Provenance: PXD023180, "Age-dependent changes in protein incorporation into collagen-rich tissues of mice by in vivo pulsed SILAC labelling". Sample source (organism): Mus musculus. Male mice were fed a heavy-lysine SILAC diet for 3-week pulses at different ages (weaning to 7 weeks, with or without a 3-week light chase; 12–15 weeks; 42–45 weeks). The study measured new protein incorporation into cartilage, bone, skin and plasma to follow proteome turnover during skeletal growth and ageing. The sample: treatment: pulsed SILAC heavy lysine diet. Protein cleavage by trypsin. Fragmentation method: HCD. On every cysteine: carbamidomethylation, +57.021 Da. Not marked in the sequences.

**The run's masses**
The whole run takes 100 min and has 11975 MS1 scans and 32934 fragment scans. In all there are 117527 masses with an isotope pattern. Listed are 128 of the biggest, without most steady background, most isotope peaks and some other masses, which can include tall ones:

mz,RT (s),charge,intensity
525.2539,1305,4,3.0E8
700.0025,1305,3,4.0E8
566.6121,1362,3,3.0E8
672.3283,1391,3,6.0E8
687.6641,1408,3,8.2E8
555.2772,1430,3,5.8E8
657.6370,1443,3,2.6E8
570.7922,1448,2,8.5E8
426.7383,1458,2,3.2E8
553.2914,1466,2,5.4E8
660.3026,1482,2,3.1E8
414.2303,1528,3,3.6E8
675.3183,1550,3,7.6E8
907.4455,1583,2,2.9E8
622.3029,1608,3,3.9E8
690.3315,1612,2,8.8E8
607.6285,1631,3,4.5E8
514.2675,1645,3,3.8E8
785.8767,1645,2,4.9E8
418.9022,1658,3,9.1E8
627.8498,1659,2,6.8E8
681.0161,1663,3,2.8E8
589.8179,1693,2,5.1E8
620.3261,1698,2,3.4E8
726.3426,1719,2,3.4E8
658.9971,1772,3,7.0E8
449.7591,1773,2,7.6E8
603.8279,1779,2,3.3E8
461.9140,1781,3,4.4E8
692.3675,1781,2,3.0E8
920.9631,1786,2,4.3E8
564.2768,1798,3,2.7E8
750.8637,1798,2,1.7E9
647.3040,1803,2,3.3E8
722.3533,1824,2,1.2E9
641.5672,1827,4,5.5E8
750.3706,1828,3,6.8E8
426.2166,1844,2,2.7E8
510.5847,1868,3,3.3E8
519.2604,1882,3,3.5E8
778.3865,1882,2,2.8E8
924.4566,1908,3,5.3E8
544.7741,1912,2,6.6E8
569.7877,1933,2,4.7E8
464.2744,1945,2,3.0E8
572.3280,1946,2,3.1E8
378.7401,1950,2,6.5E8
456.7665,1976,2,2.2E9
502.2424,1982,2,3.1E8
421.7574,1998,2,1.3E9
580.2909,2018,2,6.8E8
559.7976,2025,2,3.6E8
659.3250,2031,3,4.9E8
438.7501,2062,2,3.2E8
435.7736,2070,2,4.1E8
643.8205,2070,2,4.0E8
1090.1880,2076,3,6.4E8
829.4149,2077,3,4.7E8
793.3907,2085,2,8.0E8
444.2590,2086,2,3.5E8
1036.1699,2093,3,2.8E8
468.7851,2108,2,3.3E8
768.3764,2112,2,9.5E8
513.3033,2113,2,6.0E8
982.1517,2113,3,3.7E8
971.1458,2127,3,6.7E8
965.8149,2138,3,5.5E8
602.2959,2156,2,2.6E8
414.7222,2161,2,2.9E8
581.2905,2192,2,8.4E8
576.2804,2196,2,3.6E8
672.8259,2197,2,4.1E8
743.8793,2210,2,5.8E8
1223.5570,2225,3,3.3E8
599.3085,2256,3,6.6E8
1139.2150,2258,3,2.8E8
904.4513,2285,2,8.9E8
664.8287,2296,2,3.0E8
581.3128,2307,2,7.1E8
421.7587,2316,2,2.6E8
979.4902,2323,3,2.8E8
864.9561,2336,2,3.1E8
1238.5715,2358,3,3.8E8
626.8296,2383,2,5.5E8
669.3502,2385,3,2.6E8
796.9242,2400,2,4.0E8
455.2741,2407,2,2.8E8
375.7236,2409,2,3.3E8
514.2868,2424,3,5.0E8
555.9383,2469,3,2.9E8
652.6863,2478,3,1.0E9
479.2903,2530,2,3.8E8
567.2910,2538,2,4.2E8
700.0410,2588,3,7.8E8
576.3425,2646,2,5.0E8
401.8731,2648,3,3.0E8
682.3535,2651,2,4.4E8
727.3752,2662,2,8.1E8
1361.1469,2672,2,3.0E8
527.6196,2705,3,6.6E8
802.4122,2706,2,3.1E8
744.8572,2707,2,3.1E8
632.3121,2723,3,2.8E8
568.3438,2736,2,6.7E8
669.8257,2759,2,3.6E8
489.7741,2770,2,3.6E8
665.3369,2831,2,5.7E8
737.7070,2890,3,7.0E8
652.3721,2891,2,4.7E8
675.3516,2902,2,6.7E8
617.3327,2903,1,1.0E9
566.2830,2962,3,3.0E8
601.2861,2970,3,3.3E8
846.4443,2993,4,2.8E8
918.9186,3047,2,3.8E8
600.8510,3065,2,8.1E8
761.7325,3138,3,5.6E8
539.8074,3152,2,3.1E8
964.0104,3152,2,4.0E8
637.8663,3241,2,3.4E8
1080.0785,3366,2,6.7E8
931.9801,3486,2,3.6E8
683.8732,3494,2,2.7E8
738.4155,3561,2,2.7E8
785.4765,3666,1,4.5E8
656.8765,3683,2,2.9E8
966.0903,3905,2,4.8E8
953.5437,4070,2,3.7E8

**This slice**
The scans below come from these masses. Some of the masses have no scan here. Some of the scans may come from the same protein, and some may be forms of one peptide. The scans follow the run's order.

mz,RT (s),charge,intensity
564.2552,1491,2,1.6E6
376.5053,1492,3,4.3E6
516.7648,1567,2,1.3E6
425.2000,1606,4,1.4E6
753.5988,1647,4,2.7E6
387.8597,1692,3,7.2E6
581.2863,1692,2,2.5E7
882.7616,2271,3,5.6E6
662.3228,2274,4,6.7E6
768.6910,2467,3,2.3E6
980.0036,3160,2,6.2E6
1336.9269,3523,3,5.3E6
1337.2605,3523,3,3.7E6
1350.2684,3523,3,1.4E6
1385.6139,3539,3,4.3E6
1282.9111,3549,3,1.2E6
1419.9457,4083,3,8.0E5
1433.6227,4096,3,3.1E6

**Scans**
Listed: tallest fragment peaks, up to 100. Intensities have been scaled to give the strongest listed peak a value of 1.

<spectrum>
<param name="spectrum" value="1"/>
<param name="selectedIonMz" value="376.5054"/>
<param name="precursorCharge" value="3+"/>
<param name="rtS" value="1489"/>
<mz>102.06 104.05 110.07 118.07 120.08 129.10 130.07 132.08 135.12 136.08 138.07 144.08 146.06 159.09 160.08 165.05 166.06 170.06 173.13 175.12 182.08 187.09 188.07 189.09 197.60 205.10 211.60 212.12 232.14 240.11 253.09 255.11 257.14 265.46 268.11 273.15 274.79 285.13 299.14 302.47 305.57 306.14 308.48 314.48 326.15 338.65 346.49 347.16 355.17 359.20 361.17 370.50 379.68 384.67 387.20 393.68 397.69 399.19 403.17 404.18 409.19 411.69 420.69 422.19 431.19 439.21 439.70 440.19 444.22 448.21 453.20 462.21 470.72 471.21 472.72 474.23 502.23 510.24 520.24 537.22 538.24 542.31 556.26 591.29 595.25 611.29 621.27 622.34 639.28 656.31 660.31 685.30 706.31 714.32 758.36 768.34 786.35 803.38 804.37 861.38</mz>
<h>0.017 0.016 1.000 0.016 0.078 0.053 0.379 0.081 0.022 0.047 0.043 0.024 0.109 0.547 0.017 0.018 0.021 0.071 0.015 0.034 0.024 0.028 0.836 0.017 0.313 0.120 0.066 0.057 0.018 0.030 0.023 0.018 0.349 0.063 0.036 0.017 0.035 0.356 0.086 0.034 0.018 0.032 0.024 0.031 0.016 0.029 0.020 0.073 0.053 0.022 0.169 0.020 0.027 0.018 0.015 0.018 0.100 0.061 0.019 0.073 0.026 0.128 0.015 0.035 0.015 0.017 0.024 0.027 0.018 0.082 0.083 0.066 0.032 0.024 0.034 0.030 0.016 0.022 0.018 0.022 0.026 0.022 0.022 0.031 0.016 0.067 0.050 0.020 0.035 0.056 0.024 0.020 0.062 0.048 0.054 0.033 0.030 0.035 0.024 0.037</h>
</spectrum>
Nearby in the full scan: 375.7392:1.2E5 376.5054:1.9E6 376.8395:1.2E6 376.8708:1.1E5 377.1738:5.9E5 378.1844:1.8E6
Assignments: {"y1 +W": 205.10, "y2 +T": 306.14, "y4 +RE": 591.29, "y5 +D": 706.31, "b2 +HF": 285.13, "b3 +H": 422.19, "b3^2": 211.60, "b4 +D": 537.22, "b5^2 +R": 347.16, "b6^2 +E": 411.69, "b7^2 +T": 462.21, "y1-H2O": 187.09, "b3-H2O": 404.18, "b5-NH3^2": 338.65, "b6-NH3^2": 403.17, "b7-H2O^2": 453.20, "a2": 257.14, "prec-H2O^3": 370.50, "HD internal": 253.09, "RET internal": 387.20, "HDR internal": 409.19, "DRET internal": 502.23, "HDRE internal": 538.24, "FHDR internal": 556.26, "imm. E": 102.06, "imm. H": 110.07, "imm. F": 120.08, "imm. W": 159.09}
Possible sequences:
1. HFHDRETW: 98%

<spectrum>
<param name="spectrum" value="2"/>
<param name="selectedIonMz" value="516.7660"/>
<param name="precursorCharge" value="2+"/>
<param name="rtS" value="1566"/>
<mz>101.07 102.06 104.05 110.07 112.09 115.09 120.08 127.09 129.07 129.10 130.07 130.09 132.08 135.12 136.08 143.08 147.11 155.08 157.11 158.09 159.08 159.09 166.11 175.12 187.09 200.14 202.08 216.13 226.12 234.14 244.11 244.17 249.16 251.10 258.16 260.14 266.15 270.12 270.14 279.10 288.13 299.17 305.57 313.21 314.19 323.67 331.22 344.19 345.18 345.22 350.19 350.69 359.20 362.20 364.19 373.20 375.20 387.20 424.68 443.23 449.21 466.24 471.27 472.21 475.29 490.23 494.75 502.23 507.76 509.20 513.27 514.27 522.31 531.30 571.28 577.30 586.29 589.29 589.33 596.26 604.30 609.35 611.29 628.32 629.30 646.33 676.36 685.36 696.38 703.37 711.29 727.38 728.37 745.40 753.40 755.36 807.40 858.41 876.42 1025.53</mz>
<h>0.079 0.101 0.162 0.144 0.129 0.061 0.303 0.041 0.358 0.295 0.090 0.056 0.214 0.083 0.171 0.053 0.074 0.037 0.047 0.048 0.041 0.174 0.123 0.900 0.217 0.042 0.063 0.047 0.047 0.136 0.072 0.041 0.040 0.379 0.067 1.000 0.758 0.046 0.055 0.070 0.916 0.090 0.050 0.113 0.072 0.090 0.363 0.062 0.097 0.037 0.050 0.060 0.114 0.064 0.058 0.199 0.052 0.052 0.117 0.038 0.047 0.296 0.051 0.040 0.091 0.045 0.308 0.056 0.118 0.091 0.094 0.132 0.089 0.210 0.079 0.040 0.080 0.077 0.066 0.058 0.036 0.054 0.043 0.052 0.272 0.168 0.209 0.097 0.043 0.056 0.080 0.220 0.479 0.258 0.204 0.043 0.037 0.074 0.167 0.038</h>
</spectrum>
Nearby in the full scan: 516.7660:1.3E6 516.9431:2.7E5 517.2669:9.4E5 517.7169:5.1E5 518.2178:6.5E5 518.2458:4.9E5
Assignments: {"y1 +R": 175.12, "y2 +R": 331.22, "y4 +AE": 531.30, "y4^2": 266.15, "y5 +D": 646.33, "y5^2": 323.67, "y6 +V": 745.40, "y6^2": 373.20, "y7^2 +W": 466.24, "b2 +TW": 288.13, "b3 +V": 387.20, "b4 +D": 502.23, "b7 +AER": 858.41, "y1-H2O": 157.11, "y1-NH3": 158.09, "y2-H2O": 313.21, "y2-NH3": 314.19, "y3-NH3": 443.23, "y4-NH3": 514.27, "y5-H2O": 628.32, "y5-NH3": 629.30, "y6-H2O": 727.38, "y6-NH3": 728.37, "b2-H2O": 270.12, "a2": 260.14, "prec-H2O^2": 507.76, "DAER internal": 472.21, "imm. E": 102.06, "imm. R-NH3": 112.09, "imm. W": 159.09}
Possible sequences:
1. TWVDAERR: 99%

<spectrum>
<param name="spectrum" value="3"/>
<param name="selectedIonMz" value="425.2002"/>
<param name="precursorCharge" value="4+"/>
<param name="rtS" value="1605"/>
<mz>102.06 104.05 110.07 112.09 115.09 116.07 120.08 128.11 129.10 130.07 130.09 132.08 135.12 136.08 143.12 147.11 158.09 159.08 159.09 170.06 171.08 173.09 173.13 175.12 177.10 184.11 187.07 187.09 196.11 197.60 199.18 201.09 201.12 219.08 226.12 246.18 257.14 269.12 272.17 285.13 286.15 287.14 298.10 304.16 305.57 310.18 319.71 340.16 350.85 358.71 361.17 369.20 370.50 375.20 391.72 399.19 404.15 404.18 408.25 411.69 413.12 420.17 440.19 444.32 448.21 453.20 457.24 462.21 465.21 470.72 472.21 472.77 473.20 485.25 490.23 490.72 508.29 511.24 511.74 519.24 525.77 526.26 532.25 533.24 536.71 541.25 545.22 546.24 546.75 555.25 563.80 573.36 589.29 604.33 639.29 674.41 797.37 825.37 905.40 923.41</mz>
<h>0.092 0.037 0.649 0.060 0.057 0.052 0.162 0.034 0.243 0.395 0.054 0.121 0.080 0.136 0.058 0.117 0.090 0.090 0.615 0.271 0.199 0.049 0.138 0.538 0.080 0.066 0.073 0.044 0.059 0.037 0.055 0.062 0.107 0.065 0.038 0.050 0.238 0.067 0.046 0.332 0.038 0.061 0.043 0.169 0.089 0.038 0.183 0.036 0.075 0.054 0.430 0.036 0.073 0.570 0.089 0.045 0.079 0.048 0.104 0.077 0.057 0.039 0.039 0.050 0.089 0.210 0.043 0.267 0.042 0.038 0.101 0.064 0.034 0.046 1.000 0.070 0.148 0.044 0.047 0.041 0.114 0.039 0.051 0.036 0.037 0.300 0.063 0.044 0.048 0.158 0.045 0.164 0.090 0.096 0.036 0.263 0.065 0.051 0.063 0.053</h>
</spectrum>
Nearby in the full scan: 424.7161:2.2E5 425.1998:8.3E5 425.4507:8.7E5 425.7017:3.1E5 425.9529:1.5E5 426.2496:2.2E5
Compared with scan 1, this peptide measures about 570.28 Da heavier. Recurring here: scan 1's b2, b6^2 and b7^2.
Assignments: {"y1 +R": 175.12, "y2 +E": 304.16, "y3 +A": 375.20, "y4 +D": 490.23, "y5 +V": 589.29, "b2 +HF": 285.13, "b6^2": 411.69, "b7 +T": 923.41, "b7^2": 462.21, "b8^2 +W": 555.25, "b8^3": 370.50, "y1-NH3": 158.09, "y2-H2O": 286.15, "y2-NH3": 287.14, "y4-H2O": 472.21, "y4-NH3": 473.20, "b3-H2O": 404.18, "b7-H2O": 905.40, "b7-H2O^2": 453.20, "b8-H2O^2": 546.24, "a2": 257.14, "DA-CO internal": 159.08, "AE-CO internal": 173.09, "DA internal": 187.07, "AE internal": 201.09, "imm. E": 102.06, "imm. H": 110.07, "imm. R-NH3": 112.09, "imm. F": 120.08, "imm. W": 159.09, "b8-H2O^2 isotope": 546.75}
Possible sequences:
1. HFHDRETWVDAER: 99%

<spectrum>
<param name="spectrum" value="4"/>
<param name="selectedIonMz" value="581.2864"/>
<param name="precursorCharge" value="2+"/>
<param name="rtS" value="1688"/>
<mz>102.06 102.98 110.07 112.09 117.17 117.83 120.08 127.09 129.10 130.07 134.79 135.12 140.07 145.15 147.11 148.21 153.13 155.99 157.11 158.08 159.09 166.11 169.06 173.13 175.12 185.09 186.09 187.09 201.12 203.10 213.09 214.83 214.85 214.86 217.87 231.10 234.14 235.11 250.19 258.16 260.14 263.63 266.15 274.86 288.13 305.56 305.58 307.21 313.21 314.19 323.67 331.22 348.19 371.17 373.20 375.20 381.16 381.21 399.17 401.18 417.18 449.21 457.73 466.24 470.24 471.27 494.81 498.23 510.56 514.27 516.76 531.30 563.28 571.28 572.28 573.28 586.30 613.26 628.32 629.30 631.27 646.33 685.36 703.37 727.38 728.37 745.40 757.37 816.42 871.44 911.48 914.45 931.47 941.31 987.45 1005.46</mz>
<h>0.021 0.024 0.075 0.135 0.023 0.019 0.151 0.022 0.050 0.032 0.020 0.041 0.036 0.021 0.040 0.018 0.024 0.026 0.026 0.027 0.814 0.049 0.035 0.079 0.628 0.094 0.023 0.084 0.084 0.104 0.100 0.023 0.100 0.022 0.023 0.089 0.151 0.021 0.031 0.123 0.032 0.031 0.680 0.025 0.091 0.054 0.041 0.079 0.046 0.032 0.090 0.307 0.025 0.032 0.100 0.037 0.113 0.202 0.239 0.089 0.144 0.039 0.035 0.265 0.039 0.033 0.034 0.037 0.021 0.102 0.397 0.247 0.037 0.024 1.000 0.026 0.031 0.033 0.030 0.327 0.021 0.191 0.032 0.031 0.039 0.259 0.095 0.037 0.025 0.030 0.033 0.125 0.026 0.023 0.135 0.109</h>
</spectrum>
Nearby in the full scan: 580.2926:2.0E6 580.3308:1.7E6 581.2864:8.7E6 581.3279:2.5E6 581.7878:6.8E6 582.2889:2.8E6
Against scan 2, the neutral mass is about 129.04 Da heavier. Shared peaks include that scan's y2, y4, y4^2, y5, y5^2, y6, y6^2 and y7^2. Moved by the same mass: scan 2's b2 to 417.18 (b3 here), b4 to 631.27 (b5 here), b7 to 987.45 (b8 here).
Assignments: {"y1 +R": 175.12, "y2 +R": 331.22, "y4 +AE": 531.30, "y4^2": 266.15, "y5 +D": 646.33, "y5^2": 323.67, "y6 +V": 745.40, "y6^2": 373.20, "y7 +W": 931.47, "y7^2": 466.24, "y8^2 +T": 516.76, "b2 +ET": 231.10, "b3 +W": 417.18, "b5 +VD": 631.27, "b8 +AER": 987.45, "y1-H2O": 157.11, "y2-H2O": 313.21, "y2-NH3": 314.19, "y4-NH3": 514.27, "y5-H2O": 628.32, "y5-NH3": 629.30, "y6-H2O": 727.38, "y6-NH3": 728.37, "y7-NH3": 914.45, "y7-NH3^2": 457.73, "b2-H2O": 213.09, "b3-H2O": 399.17, "b4-H2O": 498.23, "b5-H2O": 613.26, "a1": 102.06, "a2": 203.10, "prec-H2O^2": 572.28, "TW-CO internal": 260.14, "TW internal": 288.13, "WVD internal": 401.18, "imm. R-NH3": 112.09, "imm. W": 159.09}
Possible sequences:
1. ETWVDAERR: 99%

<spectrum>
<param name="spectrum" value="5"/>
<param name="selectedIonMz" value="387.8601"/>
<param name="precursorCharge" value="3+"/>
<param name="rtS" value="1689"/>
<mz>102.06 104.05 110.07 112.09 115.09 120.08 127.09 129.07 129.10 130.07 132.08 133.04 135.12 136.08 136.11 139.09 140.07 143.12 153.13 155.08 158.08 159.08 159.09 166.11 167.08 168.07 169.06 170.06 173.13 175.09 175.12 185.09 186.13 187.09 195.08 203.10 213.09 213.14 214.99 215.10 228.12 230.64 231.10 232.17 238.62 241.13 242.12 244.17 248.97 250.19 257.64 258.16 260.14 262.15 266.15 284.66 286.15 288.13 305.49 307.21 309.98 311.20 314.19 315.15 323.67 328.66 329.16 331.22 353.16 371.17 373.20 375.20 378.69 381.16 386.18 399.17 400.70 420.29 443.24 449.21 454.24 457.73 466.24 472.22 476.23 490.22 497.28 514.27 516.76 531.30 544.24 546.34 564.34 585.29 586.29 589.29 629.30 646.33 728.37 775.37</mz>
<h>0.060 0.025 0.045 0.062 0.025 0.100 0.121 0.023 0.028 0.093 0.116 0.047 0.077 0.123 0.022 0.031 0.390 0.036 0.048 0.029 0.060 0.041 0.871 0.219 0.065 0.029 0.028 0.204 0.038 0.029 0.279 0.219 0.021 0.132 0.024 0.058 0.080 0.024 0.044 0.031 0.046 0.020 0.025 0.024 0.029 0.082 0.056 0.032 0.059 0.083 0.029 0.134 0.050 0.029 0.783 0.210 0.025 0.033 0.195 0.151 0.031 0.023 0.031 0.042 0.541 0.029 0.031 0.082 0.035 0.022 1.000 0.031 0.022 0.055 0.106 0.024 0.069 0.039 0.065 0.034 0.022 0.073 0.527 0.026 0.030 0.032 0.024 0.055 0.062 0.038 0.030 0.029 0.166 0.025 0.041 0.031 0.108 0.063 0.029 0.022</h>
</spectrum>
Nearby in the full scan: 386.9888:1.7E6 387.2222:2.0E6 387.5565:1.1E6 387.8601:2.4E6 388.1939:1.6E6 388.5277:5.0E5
Same neutral mass as scan 4, at another charge and at about the same time. The peaks in common include scan 4's y2, y4, y4^2, y5, y5^2, y6^2, y7^2 and y8^2.
Assignments: {"y1 +R": 175.12, "y2 +R": 331.22, "y2^2": 166.11, "y3^2 +E": 230.64, "y4 +A": 531.30, "y4^2": 266.15, "y5 +D": 646.33, "y5^2": 323.67, "y6^2 +V": 373.20, "y7^2 +W": 466.24, "y8^2 +T": 516.76, "b2 +ET": 231.10, "y2-NH3": 314.19, "y3-NH3": 443.24, "y4-NH3": 514.27, "y4-NH3^2": 257.64, "y5-NH3": 629.30, "y5-NH3^2": 315.15, "y6-NH3": 728.37, "y7-NH3^2": 457.73, "b2-H2O": 213.09, "b3-H2O": 399.17, "a1": 102.06, "a2": 203.10, "VD internal": 215.10, "WV-CO internal": 258.16, "TW-CO internal": 260.14, "WV internal": 286.15, "TW internal": 288.13, "WVDA internal": 472.22, "imm. R-NH3": 112.09, "imm. W": 159.09}
Possible sequences:
1. ETWVDAERR: 99%

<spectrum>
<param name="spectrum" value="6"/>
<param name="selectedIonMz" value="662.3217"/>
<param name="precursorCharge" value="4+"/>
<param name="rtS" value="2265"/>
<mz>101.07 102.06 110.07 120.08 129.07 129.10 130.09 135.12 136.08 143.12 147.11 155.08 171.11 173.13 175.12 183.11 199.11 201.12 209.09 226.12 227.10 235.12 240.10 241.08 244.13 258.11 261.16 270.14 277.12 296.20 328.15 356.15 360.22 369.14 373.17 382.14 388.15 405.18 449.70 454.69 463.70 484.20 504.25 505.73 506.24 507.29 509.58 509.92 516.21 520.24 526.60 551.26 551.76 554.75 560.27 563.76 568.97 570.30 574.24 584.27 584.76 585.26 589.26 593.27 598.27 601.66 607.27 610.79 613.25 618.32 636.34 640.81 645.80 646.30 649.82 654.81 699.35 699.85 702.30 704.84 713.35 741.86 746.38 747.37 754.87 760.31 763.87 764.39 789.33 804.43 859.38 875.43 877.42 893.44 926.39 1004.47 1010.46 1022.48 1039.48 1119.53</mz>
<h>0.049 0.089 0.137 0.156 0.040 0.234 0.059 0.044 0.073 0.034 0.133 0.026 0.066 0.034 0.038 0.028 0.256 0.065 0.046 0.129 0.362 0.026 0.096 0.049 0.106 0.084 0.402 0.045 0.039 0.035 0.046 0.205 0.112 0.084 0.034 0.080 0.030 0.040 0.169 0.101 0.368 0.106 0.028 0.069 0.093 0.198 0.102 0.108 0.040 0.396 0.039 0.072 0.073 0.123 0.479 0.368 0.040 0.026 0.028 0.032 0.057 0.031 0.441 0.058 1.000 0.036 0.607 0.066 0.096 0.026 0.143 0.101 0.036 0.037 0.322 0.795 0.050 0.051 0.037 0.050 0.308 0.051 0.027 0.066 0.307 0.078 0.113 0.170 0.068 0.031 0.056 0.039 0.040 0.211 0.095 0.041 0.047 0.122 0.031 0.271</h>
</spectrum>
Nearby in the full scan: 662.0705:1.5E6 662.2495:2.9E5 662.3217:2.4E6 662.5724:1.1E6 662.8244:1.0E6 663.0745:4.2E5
Assignments: {"y1 +K": 147.11, "y2 +N": 261.16, "y3 +V": 360.22, "y4 +F": 507.29, "y5 +E": 636.34, "y6 +Q": 764.39, "y7 +E": 893.44, "y8 +E": 1022.48, "y9 +P": 1119.53, "y9^2": 560.27, "y10^2 +T": 610.79, "b4": 574.24, "b5 +Q": 702.30, "b6 +S": 789.33, "b7 +H": 926.39, "b7^2": 463.70, "b8 +L": 1039.48, "b8^2": 520.24, "b9^2 +S": 563.76, "b10^2 +S": 607.27, "b12^2 +IV": 713.35, "b13^2 +T": 763.87, "b13^3": 509.58, "y1-H2O": 129.10, "y1-NH3": 130.09, "y2-NH3": 244.13, "y5-H2O": 618.32, "y6-NH3": 747.37, "y7-H2O": 875.43, "y8-H2O": 1004.47, "y9-H2O^2": 551.26, "y9-NH3^2": 551.76, "b7-H2O^2": 454.69, "b9-H2O^2": 554.75, "b10-H2O^2": 598.27, "b11-H2O^2": 654.81, "b12-NH3^2": 704.84, "b13-H2O^2": 754.87, "TP-CO internal": 171.11, "LS-CO internal": 173.13, "LS-H2O internal": 183.11, "TP internal": 199.11, "LS internal": 201.12, "PE-H2O internal": 209.09, "PE internal": 227.10, "EQ-H2O internal": 240.10, "EQ internal": 258.11, "EF internal": 277.12, "TPE internal": 328.15, "PEE internal": 356.15, "QEF internal": 405.18, "PEEQ internal": 484.20, "QEFV internal": 504.25, "PEEQE internal": 613.25, "PEEQEF internal": 760.31, "imm. Q": 101.07, "imm. E": 102.06, "imm. H": 110.07, "imm. F": 120.08, "b13^3 isotope": 509.92}
Possible sequences:
1. CREQQSHLSSIVTPEEQEFVNK isolated at M+1: 99%

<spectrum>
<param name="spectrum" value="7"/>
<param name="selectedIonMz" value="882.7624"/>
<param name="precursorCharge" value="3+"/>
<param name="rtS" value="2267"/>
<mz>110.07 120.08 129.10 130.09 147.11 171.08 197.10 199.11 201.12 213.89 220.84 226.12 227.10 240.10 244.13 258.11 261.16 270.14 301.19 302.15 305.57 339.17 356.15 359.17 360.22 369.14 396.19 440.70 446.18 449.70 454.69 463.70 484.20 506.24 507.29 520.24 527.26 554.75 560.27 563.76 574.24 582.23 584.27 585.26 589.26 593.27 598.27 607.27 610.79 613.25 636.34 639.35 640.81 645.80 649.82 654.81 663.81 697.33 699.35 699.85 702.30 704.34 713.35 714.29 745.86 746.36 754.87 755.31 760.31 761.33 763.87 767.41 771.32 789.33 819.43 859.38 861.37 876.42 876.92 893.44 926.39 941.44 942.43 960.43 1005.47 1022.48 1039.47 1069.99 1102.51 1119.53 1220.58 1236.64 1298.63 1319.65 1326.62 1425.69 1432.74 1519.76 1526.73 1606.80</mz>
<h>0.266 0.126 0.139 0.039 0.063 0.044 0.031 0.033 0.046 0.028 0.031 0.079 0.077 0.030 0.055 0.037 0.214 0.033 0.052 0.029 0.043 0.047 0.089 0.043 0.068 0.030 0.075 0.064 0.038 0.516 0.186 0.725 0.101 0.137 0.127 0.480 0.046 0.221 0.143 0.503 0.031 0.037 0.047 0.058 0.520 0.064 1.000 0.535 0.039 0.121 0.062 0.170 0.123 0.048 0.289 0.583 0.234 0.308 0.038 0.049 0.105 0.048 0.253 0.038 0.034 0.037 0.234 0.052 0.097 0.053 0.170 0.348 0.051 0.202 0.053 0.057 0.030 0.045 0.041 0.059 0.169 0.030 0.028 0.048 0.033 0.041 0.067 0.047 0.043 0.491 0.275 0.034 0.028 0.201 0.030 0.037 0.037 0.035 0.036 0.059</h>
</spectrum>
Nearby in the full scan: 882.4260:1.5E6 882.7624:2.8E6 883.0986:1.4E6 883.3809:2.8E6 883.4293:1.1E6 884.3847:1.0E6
Assignments: {"y1 +K": 147.11, "y2 +N": 261.16, "y3 +V": 360.22, "y4 +F": 507.29, "y5 +E": 636.34, "y7 +EQ": 893.44, "y8 +E": 1022.48, "y9 +P": 1119.53, "y9^2": 560.27, "y10 +T": 1220.58, "y10^2": 610.79, "y11 +V": 1319.65, "y12 +I": 1432.74, "y13 +S": 1519.76, "y14 +S": 1606.80, "b3 +CRE": 446.18, "b4 +Q": 574.24, "b5 +Q": 702.30, "b6 +S": 789.33, "b7 +H": 926.39, "b7^2": 463.70, "b8 +L": 1039.47, "b8^2": 520.24, "b9^2 +S": 563.76, "b10^2 +S": 607.27, "b11 +I": 1326.62, "b11^2": 663.81, "b12 +V": 1425.69, "b12^2": 713.35, "b13 +T": 1526.73, "b13^2": 763.87, "b15^2 +PE": 876.92, "b16^2 +E": 941.44, "b17^2 +Q": 1005.47, "b18^2 +E": 1069.99, "y1-H2O": 129.10, "y1-NH3": 130.09, "y2-NH3": 244.13, "y9-NH3": 1102.51, "b6-H2O": 771.32, "b7-H2O^2": 454.69, "b9-H2O^2": 554.75, "b10-H2O^2": 598.27, "b11-H2O^2": 654.81, "b12-H2O^2": 704.34, "b13-H2O^2": 754.87, "a11": 1298.63, "prec-H2O^3": 876.42, "TP internal": 199.11, "LS internal": 201.12, "PE internal": 227.10, "EQ-H2O internal": 240.10, "EQ internal": 258.11, "PEE internal": 356.15, "PEEQ internal": 484.20, "PEEQE internal": 613.25, "PEEQEF internal": 760.31, "imm. H": 110.07, "imm. F": 120.08}
Possible sequences:
1. CREQQSHLSSIVTPEEQEFVNK isolated at M+1: 99%

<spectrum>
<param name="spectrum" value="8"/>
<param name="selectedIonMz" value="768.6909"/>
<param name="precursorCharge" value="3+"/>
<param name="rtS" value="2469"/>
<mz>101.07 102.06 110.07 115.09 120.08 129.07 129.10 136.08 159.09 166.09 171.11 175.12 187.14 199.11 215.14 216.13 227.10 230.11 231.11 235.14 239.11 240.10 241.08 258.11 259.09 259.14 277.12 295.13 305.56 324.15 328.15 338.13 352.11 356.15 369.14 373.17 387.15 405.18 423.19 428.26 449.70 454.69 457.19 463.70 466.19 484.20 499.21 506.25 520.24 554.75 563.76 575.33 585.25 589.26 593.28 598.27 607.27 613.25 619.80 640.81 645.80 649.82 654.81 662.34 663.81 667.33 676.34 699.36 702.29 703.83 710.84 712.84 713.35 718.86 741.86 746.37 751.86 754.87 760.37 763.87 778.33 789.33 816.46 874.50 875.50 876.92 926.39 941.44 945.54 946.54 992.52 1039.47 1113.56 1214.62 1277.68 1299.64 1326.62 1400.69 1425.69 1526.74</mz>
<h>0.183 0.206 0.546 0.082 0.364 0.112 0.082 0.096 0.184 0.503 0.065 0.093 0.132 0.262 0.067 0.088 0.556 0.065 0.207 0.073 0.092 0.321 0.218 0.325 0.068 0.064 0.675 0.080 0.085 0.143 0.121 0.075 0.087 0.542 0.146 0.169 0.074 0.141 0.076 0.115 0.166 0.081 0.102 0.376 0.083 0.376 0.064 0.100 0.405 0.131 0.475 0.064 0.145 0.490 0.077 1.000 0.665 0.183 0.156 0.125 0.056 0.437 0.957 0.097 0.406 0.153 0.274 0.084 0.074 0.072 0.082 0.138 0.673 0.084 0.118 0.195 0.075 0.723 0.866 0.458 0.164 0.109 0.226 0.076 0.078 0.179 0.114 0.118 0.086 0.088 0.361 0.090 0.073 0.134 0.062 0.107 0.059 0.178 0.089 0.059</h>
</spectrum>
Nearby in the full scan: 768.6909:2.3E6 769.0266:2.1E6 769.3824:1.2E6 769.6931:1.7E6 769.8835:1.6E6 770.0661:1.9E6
Assignments: {"y1 +F": 166.09, "y2 +E": 295.13, "y3 +Q": 423.19, "y6 +PEE": 778.33, "b5": 702.29, "b6 +S": 789.33, "b7 +H": 926.39, "b7^2": 463.70, "b8 +L": 1039.47, "b8^2": 520.24, "b9^2 +S": 563.76, "b10^2 +S": 607.27, "b11 +I": 1326.62, "b11^2": 663.81, "b12 +V": 1425.69, "b12^2": 713.35, "b13 +T": 1526.74, "b13^2": 763.87, "b15^2 +PE": 876.92, "b16^2 +E": 941.44, "y2-H2O": 277.12, "y3-H2O": 405.18, "b7-H2O^2": 454.69, "b9-H2O^2": 554.75, "b10-H2O^2": 598.27, "b11-H2O^2": 654.81, "b13-H2O^2": 754.87, "TP-CO internal": 171.11, "TP internal": 199.11, "PE internal": 227.10, "EQ-CO internal": 230.11, "EQ-H2O internal": 240.10, "EE-H2O internal": 241.08, "EQ internal": 258.11, "EE internal": 259.09, "TPE internal": 328.15, "PEE-H2O internal": 338.13, "PEE internal": 356.15, "EEQ-H2O internal": 369.14, "EEQ internal": 387.15, "TPEE internal": 457.19, "PEEQ internal": 484.20, "PEEQE internal": 613.25, "imm. Q": 101.07, "imm. E": 102.06, "imm. H": 110.07, "imm. F": 120.08}
Possible sequences:
1. CREQQSHLSSIVTPEEQEF: 99%

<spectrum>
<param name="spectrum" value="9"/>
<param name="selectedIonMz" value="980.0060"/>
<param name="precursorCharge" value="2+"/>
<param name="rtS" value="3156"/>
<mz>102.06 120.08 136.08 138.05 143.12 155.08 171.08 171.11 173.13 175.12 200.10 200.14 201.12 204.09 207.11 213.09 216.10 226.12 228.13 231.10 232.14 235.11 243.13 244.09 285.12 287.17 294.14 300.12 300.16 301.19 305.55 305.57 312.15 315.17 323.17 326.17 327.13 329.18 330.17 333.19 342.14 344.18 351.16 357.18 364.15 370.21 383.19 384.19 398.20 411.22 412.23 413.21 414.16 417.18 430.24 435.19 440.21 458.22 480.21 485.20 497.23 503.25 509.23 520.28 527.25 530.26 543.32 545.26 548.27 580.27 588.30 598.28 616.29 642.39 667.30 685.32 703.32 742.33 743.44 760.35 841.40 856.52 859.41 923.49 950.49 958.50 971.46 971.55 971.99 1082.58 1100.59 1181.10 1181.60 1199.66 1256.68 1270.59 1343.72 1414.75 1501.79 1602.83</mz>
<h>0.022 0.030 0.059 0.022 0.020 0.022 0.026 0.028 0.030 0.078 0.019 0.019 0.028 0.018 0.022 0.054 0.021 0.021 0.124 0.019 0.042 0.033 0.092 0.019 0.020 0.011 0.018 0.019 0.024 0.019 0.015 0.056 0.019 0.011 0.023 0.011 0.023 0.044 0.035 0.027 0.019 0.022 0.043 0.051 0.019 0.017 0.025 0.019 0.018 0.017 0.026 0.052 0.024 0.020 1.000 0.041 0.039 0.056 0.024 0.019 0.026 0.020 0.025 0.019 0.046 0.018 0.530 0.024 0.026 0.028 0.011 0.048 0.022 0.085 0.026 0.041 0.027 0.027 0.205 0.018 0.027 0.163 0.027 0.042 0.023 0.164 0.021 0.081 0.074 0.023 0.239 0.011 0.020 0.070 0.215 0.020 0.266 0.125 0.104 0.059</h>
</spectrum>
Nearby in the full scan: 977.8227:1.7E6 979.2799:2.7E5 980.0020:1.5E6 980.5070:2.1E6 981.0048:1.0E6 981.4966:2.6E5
Assignments: {"y1 +R": 175.12, "y2 +G": 232.14, "y3 +T": 333.19, "y4 +P": 430.24, "y5 +L": 543.32, "y6 +V": 642.39, "y7 +T": 743.44, "y8 +I": 856.52, "y9 +D": 971.55, "y10 +E": 1100.59, "y11 +V": 1199.66, "y12 +G": 1256.68, "y13 +S": 1343.72, "y14 +A": 1414.75, "y15 +S": 1501.79, "y16 +T": 1602.83, "b3 +GGL": 228.13, "b4 +E": 357.18, "b5 +T": 458.22, "b6 +S": 545.26, "b7 +A": 616.29, "b8 +S": 703.32, "b9 +G": 760.35, "b10 +V": 859.41, "y4-H2O": 412.23, "y4-NH3": 413.21, "y10-H2O": 1082.58, "b5-H2O": 440.21, "b6-H2O": 527.25, "b7-H2O": 598.28, "b8-H2O": 685.32, "b9-H2O": 742.33, "b10-H2O": 841.40, "a3": 200.14, "a4": 329.18, "a7": 588.30, "GL-CO internal": 143.12, "GL internal": 171.11, "TV-CO internal": 173.13, "TV internal": 201.12, "ET-H2O internal": 213.09, "ASG internal": 216.10, "ET internal": 231.10, "LE internal": 243.13, "GLE internal": 300.16, "DIT-H2O internal": 312.15, "ASGV internal": 315.17, "LET-H2O internal": 326.17, "DIT internal": 330.17, "LET internal": 344.18, "imm. E": 102.06}
Possible sequences:
1. GGLETSASGVEDITVLPTGR: 99%

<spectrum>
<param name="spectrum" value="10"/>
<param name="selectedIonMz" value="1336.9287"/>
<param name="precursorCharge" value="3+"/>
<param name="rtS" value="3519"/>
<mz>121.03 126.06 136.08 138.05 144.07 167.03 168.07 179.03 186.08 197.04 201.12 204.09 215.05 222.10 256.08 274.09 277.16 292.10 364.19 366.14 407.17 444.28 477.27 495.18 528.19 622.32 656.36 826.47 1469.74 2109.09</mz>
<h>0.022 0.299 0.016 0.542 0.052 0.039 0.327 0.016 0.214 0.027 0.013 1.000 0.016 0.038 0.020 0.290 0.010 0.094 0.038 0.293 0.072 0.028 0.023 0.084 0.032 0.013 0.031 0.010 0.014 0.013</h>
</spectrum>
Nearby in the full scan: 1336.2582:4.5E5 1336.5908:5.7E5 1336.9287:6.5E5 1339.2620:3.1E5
Assignments: nothing assigned
Possible sequences: unknown

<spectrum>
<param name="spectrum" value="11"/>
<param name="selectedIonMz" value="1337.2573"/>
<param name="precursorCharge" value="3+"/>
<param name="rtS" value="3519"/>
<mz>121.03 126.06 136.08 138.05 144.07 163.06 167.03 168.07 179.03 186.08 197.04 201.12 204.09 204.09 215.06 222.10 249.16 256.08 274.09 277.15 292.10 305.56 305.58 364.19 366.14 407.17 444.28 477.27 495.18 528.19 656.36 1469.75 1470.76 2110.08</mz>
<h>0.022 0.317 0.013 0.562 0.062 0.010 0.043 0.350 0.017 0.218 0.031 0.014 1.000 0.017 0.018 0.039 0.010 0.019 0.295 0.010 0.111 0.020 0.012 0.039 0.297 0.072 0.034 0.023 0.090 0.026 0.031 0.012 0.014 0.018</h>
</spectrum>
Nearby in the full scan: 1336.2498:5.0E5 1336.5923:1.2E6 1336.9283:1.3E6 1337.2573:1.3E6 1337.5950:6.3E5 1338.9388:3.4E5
Assignments: nothing assigned
Possible sequences: no confident match

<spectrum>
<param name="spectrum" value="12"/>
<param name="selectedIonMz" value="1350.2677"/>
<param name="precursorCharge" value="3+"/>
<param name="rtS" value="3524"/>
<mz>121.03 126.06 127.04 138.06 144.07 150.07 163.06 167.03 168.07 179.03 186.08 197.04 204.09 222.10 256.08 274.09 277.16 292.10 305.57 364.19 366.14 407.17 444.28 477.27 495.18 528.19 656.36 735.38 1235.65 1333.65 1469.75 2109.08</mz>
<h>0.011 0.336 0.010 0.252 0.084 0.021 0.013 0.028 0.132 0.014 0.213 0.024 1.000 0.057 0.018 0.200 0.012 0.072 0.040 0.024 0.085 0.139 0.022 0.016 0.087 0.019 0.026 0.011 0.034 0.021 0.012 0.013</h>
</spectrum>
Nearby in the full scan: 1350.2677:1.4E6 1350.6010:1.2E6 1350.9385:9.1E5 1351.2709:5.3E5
Assignments: nothing assigned
Possible sequences: no confident match

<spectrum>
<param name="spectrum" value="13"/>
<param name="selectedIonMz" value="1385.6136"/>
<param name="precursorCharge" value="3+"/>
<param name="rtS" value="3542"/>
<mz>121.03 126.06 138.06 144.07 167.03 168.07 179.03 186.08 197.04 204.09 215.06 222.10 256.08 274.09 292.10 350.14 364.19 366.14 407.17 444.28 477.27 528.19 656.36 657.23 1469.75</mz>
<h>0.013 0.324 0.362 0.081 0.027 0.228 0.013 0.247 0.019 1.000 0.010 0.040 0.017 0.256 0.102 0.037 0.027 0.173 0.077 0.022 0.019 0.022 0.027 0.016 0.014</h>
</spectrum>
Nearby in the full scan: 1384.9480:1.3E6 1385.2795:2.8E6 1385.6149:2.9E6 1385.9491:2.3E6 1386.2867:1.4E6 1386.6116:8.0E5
Assignments: nothing assigned
Possible sequences: unassigned

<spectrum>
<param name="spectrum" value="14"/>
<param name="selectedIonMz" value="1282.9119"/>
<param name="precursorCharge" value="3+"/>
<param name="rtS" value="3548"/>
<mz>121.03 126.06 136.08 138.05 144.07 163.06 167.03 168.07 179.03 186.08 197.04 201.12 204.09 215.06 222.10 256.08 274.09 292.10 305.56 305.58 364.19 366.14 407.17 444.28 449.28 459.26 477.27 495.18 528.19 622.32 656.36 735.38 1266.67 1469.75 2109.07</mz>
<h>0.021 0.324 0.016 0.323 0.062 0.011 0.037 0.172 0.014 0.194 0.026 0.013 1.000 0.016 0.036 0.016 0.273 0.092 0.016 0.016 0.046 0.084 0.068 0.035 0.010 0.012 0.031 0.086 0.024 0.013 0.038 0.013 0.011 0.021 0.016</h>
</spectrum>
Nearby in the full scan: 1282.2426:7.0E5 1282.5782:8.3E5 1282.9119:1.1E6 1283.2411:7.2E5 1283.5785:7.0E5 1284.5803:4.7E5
Assignments: nothing assigned
Possible sequences: unknown

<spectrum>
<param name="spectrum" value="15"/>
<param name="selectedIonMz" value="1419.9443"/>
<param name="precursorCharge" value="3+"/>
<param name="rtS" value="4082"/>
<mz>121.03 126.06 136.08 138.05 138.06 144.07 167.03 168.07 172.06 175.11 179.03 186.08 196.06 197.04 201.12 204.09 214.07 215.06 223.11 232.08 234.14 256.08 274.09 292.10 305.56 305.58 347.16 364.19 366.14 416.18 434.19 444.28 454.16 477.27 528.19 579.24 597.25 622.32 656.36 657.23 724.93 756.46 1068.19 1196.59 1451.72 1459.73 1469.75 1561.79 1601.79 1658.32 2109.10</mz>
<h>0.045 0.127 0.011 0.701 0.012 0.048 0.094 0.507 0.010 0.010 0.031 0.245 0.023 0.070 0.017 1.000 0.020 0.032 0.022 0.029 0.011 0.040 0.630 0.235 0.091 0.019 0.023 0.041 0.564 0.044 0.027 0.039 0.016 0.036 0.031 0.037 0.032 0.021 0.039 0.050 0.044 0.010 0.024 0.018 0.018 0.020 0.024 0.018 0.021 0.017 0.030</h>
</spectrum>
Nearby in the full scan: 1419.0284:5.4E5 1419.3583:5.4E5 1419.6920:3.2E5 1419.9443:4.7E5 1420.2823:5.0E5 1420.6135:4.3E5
Assignments: nothing assigned
Possible sequences: not identified

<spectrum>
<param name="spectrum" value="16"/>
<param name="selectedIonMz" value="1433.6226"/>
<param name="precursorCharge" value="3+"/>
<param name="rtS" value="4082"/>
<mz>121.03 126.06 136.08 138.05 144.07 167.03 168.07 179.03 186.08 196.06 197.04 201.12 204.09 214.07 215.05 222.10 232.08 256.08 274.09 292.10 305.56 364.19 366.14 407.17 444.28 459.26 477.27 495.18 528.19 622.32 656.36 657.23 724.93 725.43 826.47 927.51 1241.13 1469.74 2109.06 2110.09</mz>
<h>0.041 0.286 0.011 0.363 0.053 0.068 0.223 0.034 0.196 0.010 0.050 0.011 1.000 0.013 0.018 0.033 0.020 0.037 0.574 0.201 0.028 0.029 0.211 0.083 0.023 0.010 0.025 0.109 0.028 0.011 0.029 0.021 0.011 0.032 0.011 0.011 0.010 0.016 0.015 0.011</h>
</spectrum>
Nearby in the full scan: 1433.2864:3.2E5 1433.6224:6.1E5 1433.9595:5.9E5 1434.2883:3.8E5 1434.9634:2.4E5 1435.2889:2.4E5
Assignments: nothing assigned
Possible sequences: none found

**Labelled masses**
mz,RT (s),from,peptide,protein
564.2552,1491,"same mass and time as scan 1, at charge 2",HFHDRETW,Acan
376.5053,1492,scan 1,HFHDRETW,Acan
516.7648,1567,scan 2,TWVDAERR,Acan
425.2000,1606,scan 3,HFHDRETWVDAER,Acan
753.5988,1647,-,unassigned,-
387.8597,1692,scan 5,ETWVDAERR,Acan
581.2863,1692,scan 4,ETWVDAERR,Acan
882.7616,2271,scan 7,CREQQSHLSSIVTPEEQEFVNK isolated at M+1,Acan
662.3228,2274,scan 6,CREQQSHLSSIVTPEEQEFVNK isolated at M+1,Acan
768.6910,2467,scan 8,CREQQSHLSSIVTPEEQEF,Acan
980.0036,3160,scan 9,GGLETSASGVEDITVLPTGR,Acan
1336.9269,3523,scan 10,unassigned,-
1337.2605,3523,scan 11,unassigned,-
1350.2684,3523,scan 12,unassigned,-
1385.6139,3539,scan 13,unassigned,-
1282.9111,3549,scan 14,unassigned,-
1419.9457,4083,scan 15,unassigned,-
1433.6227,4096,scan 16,unassigned,-

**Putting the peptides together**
- Scans 1, 2, 3, 4, 5, 6, 7, 8 and 9: 7 peptides of Aggrecan core protein (Acan, Q61282). These scans cover residues 1036-1055 and 1936-1971 of its 2132 residues.